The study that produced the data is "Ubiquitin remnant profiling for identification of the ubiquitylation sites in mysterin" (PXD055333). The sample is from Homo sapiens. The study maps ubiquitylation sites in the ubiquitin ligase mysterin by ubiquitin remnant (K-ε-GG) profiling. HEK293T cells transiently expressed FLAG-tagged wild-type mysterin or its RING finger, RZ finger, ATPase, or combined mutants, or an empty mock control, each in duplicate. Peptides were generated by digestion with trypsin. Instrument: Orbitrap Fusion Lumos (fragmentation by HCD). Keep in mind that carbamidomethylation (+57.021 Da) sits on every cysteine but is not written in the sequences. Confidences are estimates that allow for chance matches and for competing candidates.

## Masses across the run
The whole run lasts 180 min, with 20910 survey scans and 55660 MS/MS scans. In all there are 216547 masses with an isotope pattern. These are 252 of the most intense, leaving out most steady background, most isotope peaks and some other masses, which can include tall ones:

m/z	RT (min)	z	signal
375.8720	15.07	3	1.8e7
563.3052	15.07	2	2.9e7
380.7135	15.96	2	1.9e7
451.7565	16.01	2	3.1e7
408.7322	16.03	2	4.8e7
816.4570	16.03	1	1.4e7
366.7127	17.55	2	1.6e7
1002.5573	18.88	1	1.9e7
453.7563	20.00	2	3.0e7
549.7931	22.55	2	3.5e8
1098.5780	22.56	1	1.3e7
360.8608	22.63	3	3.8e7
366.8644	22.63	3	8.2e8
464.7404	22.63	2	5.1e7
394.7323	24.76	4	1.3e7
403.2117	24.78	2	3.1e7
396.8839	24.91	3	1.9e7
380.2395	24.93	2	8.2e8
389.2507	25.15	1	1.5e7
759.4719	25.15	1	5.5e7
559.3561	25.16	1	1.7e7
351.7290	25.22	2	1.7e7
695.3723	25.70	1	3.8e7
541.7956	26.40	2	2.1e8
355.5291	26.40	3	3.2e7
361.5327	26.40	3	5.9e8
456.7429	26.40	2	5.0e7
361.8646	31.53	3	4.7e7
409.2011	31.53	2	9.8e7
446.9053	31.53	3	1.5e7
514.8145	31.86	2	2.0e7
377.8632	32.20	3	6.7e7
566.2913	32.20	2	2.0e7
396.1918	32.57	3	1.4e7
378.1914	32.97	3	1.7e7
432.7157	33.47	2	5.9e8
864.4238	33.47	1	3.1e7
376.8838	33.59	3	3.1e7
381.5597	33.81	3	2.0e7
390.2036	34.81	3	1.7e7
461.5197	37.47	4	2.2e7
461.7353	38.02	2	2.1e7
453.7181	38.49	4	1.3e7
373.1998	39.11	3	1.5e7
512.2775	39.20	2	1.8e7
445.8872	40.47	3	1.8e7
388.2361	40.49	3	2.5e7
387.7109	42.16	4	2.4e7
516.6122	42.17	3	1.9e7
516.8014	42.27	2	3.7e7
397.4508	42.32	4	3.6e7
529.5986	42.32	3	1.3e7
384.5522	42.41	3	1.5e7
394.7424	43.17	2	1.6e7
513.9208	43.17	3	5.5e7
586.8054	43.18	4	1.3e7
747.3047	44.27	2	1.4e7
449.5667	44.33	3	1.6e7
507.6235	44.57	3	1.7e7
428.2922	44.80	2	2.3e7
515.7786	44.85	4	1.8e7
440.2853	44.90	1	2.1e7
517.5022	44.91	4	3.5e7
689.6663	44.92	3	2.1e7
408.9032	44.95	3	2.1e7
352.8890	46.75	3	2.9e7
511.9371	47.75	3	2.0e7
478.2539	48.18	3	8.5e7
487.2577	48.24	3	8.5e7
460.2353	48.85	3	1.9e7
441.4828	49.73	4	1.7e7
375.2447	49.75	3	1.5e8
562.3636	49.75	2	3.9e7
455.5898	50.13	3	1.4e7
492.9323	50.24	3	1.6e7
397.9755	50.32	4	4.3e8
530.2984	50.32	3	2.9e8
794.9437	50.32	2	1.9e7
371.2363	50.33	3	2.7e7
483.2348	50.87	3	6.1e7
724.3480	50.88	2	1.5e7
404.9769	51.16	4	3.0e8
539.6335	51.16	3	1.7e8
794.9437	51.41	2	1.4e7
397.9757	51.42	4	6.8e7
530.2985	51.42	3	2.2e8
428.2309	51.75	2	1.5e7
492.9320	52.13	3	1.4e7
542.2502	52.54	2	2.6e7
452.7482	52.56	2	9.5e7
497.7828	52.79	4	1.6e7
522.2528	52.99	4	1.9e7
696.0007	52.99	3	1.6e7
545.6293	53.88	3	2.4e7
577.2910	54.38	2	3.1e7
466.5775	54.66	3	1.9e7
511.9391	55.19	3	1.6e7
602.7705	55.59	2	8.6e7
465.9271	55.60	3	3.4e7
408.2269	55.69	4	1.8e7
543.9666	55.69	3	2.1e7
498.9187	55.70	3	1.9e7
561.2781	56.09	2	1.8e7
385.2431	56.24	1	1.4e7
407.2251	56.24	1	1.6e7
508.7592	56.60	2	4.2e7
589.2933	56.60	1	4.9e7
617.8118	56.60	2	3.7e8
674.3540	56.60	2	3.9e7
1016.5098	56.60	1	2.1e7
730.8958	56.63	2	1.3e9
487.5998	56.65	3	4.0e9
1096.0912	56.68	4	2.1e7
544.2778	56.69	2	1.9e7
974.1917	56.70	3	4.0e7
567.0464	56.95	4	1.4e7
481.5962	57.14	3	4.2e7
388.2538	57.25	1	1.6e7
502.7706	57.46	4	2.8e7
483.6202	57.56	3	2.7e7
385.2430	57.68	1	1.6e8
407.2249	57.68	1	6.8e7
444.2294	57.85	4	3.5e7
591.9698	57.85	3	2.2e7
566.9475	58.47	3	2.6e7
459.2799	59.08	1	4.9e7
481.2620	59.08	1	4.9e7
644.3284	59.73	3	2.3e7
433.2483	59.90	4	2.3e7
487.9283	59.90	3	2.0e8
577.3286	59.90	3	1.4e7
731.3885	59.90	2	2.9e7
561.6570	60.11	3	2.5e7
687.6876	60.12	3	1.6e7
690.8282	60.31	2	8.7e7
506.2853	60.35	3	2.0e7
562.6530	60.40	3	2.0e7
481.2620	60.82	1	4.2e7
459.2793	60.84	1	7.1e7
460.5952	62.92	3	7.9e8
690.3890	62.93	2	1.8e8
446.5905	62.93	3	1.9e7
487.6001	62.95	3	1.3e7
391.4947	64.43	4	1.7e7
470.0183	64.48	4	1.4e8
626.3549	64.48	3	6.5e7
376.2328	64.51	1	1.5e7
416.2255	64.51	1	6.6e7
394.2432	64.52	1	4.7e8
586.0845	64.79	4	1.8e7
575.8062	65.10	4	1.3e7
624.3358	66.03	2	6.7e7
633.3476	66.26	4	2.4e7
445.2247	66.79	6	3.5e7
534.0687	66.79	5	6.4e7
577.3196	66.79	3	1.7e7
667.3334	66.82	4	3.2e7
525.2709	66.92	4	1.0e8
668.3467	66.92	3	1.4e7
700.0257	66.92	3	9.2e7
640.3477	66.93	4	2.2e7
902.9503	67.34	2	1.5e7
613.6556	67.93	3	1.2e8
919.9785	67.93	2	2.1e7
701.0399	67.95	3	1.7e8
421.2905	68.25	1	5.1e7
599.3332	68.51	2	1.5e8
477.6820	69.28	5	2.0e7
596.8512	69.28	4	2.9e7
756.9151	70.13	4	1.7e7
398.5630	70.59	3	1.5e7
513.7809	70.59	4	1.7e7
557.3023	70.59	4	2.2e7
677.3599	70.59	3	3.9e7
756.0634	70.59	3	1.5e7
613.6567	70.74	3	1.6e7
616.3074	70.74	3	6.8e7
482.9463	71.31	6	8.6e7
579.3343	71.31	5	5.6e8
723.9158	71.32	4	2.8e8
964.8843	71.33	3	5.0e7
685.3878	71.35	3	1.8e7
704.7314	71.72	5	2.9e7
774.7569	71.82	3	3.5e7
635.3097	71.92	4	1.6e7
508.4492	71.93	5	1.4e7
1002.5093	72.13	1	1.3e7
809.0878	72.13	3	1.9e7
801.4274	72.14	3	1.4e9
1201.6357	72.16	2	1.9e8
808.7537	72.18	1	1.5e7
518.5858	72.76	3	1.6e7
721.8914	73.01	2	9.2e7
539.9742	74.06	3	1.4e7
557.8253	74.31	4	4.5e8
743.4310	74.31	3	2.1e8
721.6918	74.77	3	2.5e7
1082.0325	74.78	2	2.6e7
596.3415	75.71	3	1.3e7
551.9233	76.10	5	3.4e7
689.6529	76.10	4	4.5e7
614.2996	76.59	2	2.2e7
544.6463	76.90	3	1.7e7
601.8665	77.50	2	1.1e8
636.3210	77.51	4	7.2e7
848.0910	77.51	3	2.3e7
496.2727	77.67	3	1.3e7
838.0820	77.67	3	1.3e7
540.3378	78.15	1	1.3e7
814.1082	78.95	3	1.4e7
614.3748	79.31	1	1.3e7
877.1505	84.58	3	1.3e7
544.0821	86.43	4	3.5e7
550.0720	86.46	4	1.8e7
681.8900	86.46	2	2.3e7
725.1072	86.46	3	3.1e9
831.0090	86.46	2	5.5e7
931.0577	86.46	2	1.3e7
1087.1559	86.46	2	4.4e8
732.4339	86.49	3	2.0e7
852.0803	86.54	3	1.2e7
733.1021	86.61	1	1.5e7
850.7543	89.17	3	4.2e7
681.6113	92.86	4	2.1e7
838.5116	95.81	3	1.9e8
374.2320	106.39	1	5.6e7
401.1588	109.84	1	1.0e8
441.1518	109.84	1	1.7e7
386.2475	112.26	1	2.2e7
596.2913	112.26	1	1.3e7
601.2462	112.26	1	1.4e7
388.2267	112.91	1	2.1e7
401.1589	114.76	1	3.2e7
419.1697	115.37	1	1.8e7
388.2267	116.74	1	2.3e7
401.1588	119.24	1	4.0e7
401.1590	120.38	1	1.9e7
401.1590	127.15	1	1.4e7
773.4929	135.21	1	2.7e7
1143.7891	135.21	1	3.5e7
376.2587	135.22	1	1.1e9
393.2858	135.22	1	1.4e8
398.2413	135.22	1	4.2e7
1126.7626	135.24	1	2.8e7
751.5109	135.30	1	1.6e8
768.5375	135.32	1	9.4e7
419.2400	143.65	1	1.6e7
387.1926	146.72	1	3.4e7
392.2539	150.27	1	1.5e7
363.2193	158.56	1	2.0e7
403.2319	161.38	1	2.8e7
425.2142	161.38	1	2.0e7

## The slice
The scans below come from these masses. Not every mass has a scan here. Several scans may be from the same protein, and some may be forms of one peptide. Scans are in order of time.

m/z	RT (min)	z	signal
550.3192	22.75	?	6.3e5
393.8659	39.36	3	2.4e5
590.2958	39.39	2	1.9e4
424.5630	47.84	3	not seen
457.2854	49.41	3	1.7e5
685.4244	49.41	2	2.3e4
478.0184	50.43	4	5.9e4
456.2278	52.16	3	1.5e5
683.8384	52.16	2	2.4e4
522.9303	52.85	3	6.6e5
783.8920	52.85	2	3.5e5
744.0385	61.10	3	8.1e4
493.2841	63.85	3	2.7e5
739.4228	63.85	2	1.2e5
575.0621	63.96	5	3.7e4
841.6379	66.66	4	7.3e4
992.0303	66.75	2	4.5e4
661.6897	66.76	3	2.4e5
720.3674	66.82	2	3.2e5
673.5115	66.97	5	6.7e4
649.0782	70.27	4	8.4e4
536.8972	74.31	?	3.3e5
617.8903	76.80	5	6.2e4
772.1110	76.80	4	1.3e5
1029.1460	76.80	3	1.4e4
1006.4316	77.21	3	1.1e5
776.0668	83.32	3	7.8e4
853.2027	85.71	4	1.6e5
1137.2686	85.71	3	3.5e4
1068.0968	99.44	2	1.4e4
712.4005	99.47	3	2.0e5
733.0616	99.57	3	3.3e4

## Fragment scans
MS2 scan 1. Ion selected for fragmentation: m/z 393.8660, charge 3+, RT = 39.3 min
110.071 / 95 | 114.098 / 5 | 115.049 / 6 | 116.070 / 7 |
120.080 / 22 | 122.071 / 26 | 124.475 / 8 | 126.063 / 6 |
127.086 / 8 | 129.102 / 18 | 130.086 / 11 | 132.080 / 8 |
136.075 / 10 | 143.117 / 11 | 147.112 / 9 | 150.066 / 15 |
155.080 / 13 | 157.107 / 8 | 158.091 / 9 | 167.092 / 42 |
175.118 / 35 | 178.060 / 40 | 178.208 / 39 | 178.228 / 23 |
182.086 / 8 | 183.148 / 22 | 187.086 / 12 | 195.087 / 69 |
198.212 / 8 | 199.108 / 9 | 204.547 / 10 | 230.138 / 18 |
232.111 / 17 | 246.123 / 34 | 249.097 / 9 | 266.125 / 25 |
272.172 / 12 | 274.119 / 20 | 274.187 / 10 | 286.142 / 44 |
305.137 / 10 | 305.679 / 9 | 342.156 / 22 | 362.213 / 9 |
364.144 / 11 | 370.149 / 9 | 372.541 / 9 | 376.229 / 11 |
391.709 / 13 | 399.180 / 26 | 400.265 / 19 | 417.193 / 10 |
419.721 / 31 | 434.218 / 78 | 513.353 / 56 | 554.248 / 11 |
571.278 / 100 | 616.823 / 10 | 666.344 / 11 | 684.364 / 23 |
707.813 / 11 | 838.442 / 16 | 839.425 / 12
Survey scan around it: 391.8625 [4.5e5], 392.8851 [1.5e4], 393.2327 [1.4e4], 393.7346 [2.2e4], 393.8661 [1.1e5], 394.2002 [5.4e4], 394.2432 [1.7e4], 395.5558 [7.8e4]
Ions assigned: immonium H (110.071), immonium F (120.080), internal GP-CO (127.086), internal GP (155.080), y1-H2O (157.107), y1-NH3 (158.091), a2 (167.092), y1 (175.118), b2 (195.087), y2 (274.187), y4 2+ (286.142), b3 (342.156), b4 (399.180), y3-NH3 (417.193), y7 2+ (419.721), y3 (434.218), y4-NH3 (554.248), y4 (571.278), y5 (684.364), y7 (838.442)
Likeliest peptide: GHFGPIHCVR - almost certain, 99%

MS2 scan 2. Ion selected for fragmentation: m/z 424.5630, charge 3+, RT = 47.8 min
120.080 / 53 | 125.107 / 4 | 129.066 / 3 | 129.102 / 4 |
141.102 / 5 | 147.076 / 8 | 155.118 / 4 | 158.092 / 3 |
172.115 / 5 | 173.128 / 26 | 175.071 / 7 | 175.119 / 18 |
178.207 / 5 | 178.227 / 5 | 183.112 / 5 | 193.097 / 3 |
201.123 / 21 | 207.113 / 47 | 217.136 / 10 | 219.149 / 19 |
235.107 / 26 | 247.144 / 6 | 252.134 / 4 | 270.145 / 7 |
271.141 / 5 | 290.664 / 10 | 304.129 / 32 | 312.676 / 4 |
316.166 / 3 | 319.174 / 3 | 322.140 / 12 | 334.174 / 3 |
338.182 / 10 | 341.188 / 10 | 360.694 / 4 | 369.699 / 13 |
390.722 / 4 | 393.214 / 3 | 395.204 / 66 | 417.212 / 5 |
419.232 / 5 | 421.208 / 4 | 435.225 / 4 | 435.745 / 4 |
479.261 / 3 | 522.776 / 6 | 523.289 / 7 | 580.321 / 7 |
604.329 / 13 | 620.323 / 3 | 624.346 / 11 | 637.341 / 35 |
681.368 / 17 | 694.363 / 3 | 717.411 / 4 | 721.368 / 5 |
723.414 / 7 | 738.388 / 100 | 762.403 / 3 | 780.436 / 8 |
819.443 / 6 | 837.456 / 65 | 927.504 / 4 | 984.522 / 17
Ions assigned: immonium F (120.080), internal SS-CO (147.076), y1-NH3 (158.092), a2 (173.128), internal SS (175.071), y1 (175.119), b2-H2O (183.112), b2 (201.123), internal SF-CO (207.113), internal FV-CO (219.149), internal SF (235.107), internal FV (247.144), b3-H2O (270.145), internal SSF-H2O (304.129), internal SFV-H2O (316.166), y4 2+ (319.174), internal SSF (322.140), internal SFV (334.174), y2 (338.182), y5-H2O 2+ (360.694), y5 2+ (369.699), y3 (395.204), b4-H2O (417.212), y6 2+ (419.232), internal SSFV (421.208), b4 (435.225), y4 (637.341), y5-NH3 (721.368), y5 (738.388), y6-H2O (819.443), y6 (837.456), y7 (984.522)
Likeliest peptide: LSSFVTK[+114.0429]GYR - almost certain, 99%

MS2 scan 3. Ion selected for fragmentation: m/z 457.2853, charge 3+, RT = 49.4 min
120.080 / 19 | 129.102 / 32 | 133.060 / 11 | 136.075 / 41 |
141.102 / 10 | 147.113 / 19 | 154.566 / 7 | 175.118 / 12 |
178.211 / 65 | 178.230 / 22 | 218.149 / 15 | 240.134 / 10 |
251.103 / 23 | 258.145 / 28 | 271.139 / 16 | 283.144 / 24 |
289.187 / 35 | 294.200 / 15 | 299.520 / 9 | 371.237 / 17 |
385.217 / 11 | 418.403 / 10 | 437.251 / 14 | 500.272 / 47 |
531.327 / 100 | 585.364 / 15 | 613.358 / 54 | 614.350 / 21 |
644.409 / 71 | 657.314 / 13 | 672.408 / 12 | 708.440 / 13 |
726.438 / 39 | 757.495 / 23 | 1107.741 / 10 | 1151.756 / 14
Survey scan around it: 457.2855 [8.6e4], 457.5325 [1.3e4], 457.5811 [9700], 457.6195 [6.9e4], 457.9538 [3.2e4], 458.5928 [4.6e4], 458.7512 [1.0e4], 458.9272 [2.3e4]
Ions assigned: y1-H2O (129.102), y1 (147.113), y2 (218.149), b2-H2O (240.134), b2 (258.145), y3 (289.187), internal K[+114.0429]AA (385.217), b4 (500.272), y4 (531.327), a5 (585.364), b5 (613.358), y5 (644.409), b6 (726.438), y6 (757.495)
Likeliest peptide: KEEILLIK[+114.0429]AAK - almost certain, 99%

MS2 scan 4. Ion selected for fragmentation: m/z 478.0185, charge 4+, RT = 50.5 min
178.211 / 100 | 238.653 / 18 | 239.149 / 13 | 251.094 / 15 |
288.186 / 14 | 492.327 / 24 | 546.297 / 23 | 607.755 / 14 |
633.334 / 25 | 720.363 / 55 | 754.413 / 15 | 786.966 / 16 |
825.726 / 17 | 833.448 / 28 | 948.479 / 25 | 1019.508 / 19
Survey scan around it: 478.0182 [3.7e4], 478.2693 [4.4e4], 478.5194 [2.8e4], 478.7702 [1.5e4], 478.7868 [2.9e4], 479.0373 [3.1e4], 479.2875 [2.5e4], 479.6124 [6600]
Ions assigned: b4 (492.327), y3 (546.297), y4 (633.334), y5 (720.363), y6 (833.448), y7 (948.479), y8 (1019.508)
Likeliest peptide: KHLLPVTTADLSSK[+114.0429]ER - highly likely, 90%

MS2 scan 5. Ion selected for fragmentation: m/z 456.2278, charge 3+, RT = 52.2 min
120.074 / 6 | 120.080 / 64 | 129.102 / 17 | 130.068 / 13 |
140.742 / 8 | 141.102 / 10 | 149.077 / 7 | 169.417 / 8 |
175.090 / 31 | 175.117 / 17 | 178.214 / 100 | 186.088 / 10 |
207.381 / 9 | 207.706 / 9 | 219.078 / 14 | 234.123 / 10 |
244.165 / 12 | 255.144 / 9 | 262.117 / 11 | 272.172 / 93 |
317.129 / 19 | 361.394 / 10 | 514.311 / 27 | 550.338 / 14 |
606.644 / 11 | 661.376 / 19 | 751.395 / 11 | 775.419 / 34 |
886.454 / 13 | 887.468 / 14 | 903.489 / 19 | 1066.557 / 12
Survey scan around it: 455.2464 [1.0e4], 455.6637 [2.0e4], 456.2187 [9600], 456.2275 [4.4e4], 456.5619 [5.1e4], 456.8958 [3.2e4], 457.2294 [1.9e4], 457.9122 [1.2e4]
Ions assigned: immonium F (120.080), a2 (175.090), y1 (175.117), internal AN (186.088), internal NF-CO (234.123), y2-NH3 (255.144), internal NF (262.117), y2 (272.172), b3 (317.129), y3 (514.311), y4 (661.376), y5 (775.419), y6-NH3 (886.454), y6 (903.489)
Likeliest peptide: MANFQNFK[+114.0429]PR - almost certain, 99%

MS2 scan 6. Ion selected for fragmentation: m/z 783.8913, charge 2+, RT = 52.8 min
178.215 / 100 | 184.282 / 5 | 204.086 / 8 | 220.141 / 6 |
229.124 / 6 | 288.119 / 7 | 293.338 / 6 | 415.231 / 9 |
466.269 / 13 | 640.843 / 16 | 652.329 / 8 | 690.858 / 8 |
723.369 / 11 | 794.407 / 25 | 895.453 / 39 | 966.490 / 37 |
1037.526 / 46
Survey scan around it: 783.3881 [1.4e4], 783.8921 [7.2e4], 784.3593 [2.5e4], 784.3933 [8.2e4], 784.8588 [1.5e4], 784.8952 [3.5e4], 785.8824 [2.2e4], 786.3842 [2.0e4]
Ions assigned: b3 (288.119), internal ATK[+114.0429] (415.231), y4 (466.269), y6 (652.329), y13 2+ (690.858), y7 (723.369), y8 (794.407), y9 (895.453), y10 (966.490), y11 (1037.526)
Likeliest peptide: DATK[+114.0429]AATAAADFTAK - almost certain, 99%

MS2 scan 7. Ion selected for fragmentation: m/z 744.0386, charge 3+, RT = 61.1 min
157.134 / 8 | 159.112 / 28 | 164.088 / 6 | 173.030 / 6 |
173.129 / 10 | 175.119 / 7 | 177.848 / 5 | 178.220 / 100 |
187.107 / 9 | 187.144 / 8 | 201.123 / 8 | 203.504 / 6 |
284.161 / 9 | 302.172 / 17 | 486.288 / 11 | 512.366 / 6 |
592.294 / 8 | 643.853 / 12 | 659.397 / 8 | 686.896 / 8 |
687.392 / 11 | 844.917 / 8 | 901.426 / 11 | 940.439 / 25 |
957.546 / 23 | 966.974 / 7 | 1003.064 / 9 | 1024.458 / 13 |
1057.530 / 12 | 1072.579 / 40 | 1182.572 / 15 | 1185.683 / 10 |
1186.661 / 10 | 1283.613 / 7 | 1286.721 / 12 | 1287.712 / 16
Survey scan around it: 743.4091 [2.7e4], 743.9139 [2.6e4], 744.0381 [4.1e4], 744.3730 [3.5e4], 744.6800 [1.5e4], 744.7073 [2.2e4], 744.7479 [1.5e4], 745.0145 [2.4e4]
Ions assigned: -
Likeliest peptide: unassigned

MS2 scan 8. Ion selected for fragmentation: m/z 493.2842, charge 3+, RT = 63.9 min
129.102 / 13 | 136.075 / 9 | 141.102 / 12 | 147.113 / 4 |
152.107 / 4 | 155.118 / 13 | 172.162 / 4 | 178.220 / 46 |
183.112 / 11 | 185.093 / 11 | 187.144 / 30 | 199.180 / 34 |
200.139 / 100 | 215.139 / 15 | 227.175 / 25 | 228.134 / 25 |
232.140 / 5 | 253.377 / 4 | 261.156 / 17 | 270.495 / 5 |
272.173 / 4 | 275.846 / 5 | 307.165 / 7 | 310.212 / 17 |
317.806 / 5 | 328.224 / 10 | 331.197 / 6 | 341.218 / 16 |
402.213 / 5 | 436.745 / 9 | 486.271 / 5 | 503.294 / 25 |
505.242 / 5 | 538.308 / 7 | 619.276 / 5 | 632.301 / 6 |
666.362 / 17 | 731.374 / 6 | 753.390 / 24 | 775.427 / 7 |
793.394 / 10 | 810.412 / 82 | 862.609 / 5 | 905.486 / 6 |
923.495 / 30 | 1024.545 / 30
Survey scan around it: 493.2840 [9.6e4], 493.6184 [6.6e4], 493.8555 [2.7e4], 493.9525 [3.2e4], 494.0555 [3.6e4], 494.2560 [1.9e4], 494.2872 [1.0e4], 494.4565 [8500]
Ions assigned: y1-H2O (129.102), immonium Y (136.075), y1 (147.113), internal LT-CO (187.144), internal IL-CO (199.180), a2 (200.139), internal LT (215.139), internal IL (227.175), b2 (228.134), y2 (261.156), internal LLT-H2O (310.212), internal LLT (328.224), b3 (341.218), y3-NH3 (486.271), y3 (503.294), y4 (666.362), y5 (753.390), y6 (810.412), y7-H2O (905.486), y7 (923.495), y8 (1024.545)
Likeliest peptide: NILLTIGSYK[+114.0429]NK - almost certain, 99%

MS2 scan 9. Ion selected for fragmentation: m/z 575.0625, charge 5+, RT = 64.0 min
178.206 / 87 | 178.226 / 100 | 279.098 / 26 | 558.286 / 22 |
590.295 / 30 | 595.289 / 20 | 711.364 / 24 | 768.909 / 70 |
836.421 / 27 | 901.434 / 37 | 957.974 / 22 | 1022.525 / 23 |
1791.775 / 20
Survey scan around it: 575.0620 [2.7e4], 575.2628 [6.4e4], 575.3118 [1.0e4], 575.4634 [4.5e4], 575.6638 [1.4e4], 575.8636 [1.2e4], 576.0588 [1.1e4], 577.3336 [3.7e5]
Ions assigned: b2 (279.098), y10 2+ (590.295), y11 2+ (711.364), y13 2+ (836.421)
Likeliest peptide: YDYNSGEELESYK[+114.0429]GHFGPIHCVR - about even, 60%

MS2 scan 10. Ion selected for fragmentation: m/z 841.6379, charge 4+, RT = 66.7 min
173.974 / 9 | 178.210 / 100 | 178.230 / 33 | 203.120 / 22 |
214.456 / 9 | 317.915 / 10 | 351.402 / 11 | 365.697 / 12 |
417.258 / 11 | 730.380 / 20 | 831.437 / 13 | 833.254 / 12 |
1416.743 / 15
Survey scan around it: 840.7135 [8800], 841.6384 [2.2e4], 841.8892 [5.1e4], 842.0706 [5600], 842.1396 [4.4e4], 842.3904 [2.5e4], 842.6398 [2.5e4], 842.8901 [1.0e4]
Ions assigned: a2 (203.120), y5 2+ (365.697), y2 (417.258), y5 (730.380), y6 (831.437)
Likeliest peptide: MVDENCVGFDHTVKPVSDMELETPTDK[+114.0429]R - about even, 60%

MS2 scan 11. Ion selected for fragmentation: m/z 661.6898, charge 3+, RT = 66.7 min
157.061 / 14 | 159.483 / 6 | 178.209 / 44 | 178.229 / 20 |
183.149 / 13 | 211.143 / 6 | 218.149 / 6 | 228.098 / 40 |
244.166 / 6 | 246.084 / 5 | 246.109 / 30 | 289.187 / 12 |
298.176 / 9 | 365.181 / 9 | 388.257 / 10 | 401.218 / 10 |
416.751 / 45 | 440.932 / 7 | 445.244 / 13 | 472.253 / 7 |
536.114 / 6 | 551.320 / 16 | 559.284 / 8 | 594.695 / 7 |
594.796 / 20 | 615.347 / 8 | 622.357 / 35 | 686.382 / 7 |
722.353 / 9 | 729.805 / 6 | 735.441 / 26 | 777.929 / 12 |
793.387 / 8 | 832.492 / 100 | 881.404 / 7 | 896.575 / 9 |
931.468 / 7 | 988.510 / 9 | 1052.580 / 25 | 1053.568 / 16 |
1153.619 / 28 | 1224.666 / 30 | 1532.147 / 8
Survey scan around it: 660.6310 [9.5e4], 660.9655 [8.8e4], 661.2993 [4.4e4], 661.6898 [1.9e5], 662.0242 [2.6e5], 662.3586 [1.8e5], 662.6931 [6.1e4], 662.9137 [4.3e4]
Ions assigned: b2-H2O (157.061), internal PL-CO (183.149), internal PL (211.143), y2 (218.149), b3-H2O (228.098), b3 (246.109), y3 (289.187), y4 (388.257), internal ASK[+114.0429] (401.218), y8 2+ (416.751), internal YPLA (445.244), internal ASK[+114.0429]A (472.253), y5 (551.320), internal PLAYVA (615.347), y6 (622.357), y7 (735.441), y8 (832.492), b10 (988.510), y10 (1052.580), y11 (1153.619), y12 (1224.666)
Likeliest peptide: SSALASK[+114.0429]ATGYPLAYVAAK - almost certain, 99%

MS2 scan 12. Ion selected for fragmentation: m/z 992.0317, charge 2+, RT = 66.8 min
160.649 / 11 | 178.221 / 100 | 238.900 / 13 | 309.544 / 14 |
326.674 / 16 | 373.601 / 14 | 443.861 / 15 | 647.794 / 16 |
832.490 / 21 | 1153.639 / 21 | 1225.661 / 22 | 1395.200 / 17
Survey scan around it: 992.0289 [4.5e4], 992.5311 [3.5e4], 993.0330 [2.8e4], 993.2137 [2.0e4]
Ions assigned: y8 (832.490), y11 (1153.639)
Likeliest peptide: SSALASK[+114.0429]ATGYPLAYVAAK - about even, 60%

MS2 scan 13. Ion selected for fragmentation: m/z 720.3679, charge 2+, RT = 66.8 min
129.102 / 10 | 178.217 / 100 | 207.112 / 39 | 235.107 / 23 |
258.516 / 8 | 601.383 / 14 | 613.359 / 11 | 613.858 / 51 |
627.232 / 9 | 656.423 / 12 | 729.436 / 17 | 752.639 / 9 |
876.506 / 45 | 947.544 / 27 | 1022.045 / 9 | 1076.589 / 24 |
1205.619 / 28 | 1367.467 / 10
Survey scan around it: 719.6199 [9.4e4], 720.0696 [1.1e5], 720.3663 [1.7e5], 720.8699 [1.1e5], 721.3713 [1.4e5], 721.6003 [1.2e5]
Ions assigned: a2 (207.112), b2 (235.107), y4 (601.383), y5 (729.436), y6 (876.506), y7 (947.544), y8 (1076.589), y9 (1205.619)
Likeliest peptide: SFEEAFQK[+114.0429]ALR - almost certain, 99%

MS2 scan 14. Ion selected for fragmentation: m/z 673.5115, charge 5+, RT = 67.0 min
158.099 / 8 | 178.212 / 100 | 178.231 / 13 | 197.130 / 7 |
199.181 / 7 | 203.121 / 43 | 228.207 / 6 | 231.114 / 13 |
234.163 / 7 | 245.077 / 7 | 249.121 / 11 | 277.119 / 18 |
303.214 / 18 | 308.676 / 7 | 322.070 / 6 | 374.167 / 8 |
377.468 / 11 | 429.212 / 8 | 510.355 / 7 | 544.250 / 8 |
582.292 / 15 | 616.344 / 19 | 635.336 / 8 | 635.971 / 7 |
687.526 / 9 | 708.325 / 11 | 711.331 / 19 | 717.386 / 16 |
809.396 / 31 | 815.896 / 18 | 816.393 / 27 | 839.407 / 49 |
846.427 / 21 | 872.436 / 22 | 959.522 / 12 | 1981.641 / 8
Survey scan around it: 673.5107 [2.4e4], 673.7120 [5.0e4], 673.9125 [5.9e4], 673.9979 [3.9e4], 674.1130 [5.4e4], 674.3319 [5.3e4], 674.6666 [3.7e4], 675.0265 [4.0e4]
Ions assigned: internal PV (197.130), a2 (203.121), b2 (231.114), internal DE (245.077), y2 (303.214), y5 2+ (308.676), y5 (616.344), y12 2+ (711.331), y6 (717.386), y14 2+ (809.396), y21 3+ (839.407), y7 (846.427), y22 3+ (872.436), y8 (959.522)
Likeliest peptide: MVDENCVGFDHTVK[+114.0429]PVSDMELETPTDKR - highly likely, 90%

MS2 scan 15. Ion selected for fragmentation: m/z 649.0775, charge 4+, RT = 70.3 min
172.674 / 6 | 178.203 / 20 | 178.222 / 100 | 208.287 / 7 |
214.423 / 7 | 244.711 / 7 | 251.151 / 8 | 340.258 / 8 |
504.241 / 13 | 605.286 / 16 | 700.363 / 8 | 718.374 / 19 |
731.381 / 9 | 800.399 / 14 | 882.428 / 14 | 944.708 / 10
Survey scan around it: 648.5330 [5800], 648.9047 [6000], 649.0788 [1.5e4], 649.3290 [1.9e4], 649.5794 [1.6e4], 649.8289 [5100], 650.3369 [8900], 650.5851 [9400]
Ions assigned: b2 (251.151), y5 (504.241), y6 (605.286), y7-H2O (700.363), y7 (718.374), b13 2+ (800.399)
Likeliest peptide: HIVK[+114.0429]TVDFTQDSNYLLTGGQDK - about even, 60%

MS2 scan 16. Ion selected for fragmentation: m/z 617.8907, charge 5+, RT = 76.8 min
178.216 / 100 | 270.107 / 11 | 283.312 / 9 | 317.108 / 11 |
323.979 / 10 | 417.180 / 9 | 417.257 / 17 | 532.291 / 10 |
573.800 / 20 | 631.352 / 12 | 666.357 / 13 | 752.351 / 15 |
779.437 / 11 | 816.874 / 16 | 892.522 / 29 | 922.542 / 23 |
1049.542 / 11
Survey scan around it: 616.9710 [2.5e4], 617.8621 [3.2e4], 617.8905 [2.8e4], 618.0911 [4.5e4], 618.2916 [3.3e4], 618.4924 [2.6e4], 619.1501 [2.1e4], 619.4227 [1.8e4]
Ions assigned: internal PGD (270.107), b3 (317.108), internal PGDF (417.180), y2 (417.257), y9 2+ (573.800), y4 (631.352), b13 2+ (752.351), b14 2+ (816.874), y8 (1049.542)
Likeliest peptide: SNDLFPVHHLDNNEFCPGDFVVDK[+114.0429]R - highly likely, 90%

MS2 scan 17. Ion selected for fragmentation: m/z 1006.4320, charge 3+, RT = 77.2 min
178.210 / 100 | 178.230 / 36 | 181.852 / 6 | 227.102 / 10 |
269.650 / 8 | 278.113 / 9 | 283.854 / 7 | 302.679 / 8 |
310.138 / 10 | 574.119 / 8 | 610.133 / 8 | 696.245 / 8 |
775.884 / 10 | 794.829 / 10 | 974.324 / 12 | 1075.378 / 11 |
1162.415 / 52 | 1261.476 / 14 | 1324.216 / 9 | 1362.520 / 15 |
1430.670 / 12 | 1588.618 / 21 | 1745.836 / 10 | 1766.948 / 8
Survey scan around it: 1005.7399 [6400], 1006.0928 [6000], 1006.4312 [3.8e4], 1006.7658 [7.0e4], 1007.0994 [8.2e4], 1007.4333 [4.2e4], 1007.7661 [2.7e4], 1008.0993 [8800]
Ions assigned: y5 (696.245), y13 2+ (794.829), y7 (974.324), y8 (1075.378), y9 (1162.415), y10 (1261.476), y11 (1362.520), y13 (1588.618)
Likeliest peptide: MGYK[+114.0429]TIMVNYNPETVSTDYDMCDR - highly likely, 90%

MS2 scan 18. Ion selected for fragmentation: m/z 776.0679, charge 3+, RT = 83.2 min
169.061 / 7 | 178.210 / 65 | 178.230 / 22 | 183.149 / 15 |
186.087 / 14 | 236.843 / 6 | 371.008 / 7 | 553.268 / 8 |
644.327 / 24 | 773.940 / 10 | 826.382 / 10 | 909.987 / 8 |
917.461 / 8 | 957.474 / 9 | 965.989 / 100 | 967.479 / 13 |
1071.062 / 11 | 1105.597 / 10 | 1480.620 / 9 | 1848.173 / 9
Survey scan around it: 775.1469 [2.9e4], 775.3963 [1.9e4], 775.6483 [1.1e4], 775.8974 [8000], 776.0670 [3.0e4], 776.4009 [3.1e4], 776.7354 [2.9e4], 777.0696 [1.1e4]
Ions assigned: b2-NH3 (169.061), b2 (186.087), y5 (553.268), y7 (826.382), y15 2+ (917.461), y16-NH3 2+ (957.474), y16 2+ (965.989), y18 2+ (1071.062)
Likeliest peptide: GQPLPPDLLQQAK[+114.0429]CLGFSDK - highly likely, 90%

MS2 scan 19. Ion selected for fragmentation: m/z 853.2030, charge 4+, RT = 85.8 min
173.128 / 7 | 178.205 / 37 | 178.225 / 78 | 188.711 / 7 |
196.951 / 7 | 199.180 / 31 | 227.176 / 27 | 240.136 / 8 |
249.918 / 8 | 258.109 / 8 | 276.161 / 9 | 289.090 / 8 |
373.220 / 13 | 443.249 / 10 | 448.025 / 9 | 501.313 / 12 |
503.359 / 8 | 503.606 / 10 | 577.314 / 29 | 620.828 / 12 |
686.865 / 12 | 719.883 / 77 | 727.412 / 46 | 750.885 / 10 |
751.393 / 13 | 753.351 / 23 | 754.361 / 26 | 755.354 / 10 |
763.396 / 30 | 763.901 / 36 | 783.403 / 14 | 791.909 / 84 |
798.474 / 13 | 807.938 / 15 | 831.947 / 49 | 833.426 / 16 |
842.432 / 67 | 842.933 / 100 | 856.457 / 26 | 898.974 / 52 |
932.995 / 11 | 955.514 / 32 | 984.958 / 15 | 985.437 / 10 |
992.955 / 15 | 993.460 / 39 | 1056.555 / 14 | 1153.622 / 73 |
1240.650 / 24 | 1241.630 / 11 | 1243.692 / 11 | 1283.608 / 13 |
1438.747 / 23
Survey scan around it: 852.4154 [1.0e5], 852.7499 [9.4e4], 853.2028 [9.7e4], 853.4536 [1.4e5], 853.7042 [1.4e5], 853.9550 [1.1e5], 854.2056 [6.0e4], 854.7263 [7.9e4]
Ions assigned: a2 (199.180), b2 (227.176), internal EQ (258.109), y3 (373.220), b4 (443.249), y4 (501.313), y10 2+ (577.314), y11 2+ (620.828), b11 2+ (686.865), y13 2+ (719.883), y6 (727.412), b12 2+ (750.885), b12 2+ isotope (751.393), y14 2+ (763.396), y14 2+ isotope (763.901), y15-NH3 2+ (783.403), y15 2+ (791.909), b6 (798.474), y23 3+ (833.426), y16 2+ (842.432), y16 2+ isotope (842.933), y7 (856.457), y17 2+ (898.974), y8 (955.514), y9 (1056.555), y10 (1153.622), y11 (1240.650), b10 (1243.692), y13 (1438.747)
Likeliest peptide: ILESLK[+114.0429]NMTVEQLLTGSPTSPTVEPEKPTR - almost certain, 99%

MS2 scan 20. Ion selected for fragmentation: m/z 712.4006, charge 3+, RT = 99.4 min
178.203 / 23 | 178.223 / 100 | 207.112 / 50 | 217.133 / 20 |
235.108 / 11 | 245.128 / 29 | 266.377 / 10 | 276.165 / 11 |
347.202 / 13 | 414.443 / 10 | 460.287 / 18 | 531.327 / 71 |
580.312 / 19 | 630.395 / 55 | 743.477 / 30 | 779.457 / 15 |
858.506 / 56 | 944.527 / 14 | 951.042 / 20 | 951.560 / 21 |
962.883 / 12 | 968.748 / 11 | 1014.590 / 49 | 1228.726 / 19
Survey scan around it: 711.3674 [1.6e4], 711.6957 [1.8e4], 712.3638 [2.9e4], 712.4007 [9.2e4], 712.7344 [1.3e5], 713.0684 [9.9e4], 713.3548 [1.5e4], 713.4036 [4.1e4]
Ions assigned: a2 (207.112), internal FP-CO (217.133), b2 (235.108), internal FP (245.128), y2 (276.165), y3 (347.202), y4 (460.287), y5 (531.327), y6 (630.395), y7 (743.477), y14 2+ (779.457), y8 (858.506), y17 2+ (951.042), y10 (1014.590), y12 (1228.726)
Likeliest peptide: SFPFVSK[+114.0429]TLGVDLVALATR - almost certain, 99%

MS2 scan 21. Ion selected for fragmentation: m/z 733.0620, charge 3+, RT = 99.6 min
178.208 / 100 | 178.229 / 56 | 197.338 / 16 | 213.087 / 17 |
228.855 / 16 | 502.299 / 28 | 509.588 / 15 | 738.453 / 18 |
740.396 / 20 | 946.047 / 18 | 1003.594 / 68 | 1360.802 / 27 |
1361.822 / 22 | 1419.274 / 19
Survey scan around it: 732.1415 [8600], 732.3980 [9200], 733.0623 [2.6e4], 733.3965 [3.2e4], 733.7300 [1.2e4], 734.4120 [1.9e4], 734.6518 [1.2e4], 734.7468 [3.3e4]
Ions assigned: y8 2+ (502.299), y8 (1003.594), y11 (1360.802)
Likeliest peptide: SGYPDIGFPLFPLSK[+114.0429]GFIK - about even, 50% or SGYPDIGFPLFPLSKGFIK[+114.0429] - less likely, 10%

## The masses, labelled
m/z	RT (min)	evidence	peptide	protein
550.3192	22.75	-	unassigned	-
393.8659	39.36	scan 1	GHFGPIHCVR	STRAP
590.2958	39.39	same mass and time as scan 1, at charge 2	GHFGPIHCVR	STRAP
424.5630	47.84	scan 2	LSSFVTK[+114.0429]GYR	CAD
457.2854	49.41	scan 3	KEEILLIK[+114.0429]AAK	CAD
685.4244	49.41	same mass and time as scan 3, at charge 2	KEEILLIK[+114.0429]AAK	CAD
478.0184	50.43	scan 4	KHLLPVTTADLSSK[+114.0429]ER	SLC35E1
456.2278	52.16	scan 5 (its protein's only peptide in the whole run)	MANFQNFK[+114.0429]PR	HIF1AN (rests on one peptide)
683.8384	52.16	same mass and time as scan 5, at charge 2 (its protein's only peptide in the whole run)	MANFQNFK[+114.0429]PR	HIF1AN (rests on one peptide)
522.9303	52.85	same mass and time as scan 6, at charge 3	DATK[+114.0429]AATAAADFTAK	STRAP
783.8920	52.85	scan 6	DATK[+114.0429]AATAAADFTAK	STRAP
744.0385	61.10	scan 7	unassigned	-
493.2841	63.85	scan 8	NILLTIGSYK[+114.0429]NK	CAD
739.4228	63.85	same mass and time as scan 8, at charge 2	NILLTIGSYK[+114.0429]NK	CAD
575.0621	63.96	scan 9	YDYNSGEELESYK[+114.0429]GHFGPIHCVR (uncertain)	STRAP, if the peptide is right
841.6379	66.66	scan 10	MVDENCVGFDHTVKPVSDMELETPTDK[+114.0429]R (uncertain)	CAD, if the peptide is right
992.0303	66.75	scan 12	SSALASK[+114.0429]ATGYPLAYVAAK (uncertain)	CAD, if the peptide is right
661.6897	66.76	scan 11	SSALASK[+114.0429]ATGYPLAYVAAK	CAD
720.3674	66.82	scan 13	SFEEAFQK[+114.0429]ALR	CAD
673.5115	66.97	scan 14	MVDENCVGFDHTVK[+114.0429]PVSDMELETPTDKR	CAD
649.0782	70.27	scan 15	HIVK[+114.0429]TVDFTQDSNYLLTGGQDK (uncertain)	STRAP, if the peptide is right
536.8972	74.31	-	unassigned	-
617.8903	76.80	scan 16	SNDLFPVHHLDNNEFCPGDFVVDK[+114.0429]R	UBE2O
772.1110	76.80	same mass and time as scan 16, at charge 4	SNDLFPVHHLDNNEFCPGDFVVDK[+114.0429]R	UBE2O
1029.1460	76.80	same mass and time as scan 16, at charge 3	SNDLFPVHHLDNNEFCPGDFVVDK[+114.0429]R	UBE2O
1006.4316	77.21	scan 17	MGYK[+114.0429]TIMVNYNPETVSTDYDMCDR	CAD
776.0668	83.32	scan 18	GQPLPPDLLQQAK[+114.0429]CLGFSDK	CAD
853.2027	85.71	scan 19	ILESLK[+114.0429]NMTVEQLLTGSPTSPTVEPEKPTR	UBE2O
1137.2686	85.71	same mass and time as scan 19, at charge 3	ILESLK[+114.0429]NMTVEQLLTGSPTSPTVEPEKPTR	UBE2O
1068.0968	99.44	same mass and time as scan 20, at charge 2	SFPFVSK[+114.0429]TLGVDLVALATR	CAD
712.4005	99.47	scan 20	SFPFVSK[+114.0429]TLGVDLVALATR	CAD
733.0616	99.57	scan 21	SGYPDIGFPLFPLSK[+114.0429]GFIK (only a guess)	UBE2O, if the peptide is right

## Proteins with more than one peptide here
- Scans 1 and 6: 2 peptides of Serine-threonine kinase receptor-associated protein (STRAP, Q9Y3F4). These scans cover residues 70-84 and 263-272 of its 350 residues. Scans 9 and 15 may belong here too.
- Scans 2, 3, 8, 11, 13, 14, 17, 18 and 20: 9 peptides of Multifunctional protein CAD (CAD, P27708). These scans cover residues 690-708, 771-809, 855-874, 965-988, 1222-1240, 1314-1325, 1405-1414 and 1618-1628 of its 2225 residues. Scans 10 and 12 may belong here too.
- Scans 16 and 19: 2 peptides of (E3-independent) E2 ubiquitin-conjugating enzyme (UBE2O, Q9C0C9). These scans cover residues 570-594 and 820-849 of its 1292 residues. Scan 21 may belong here too.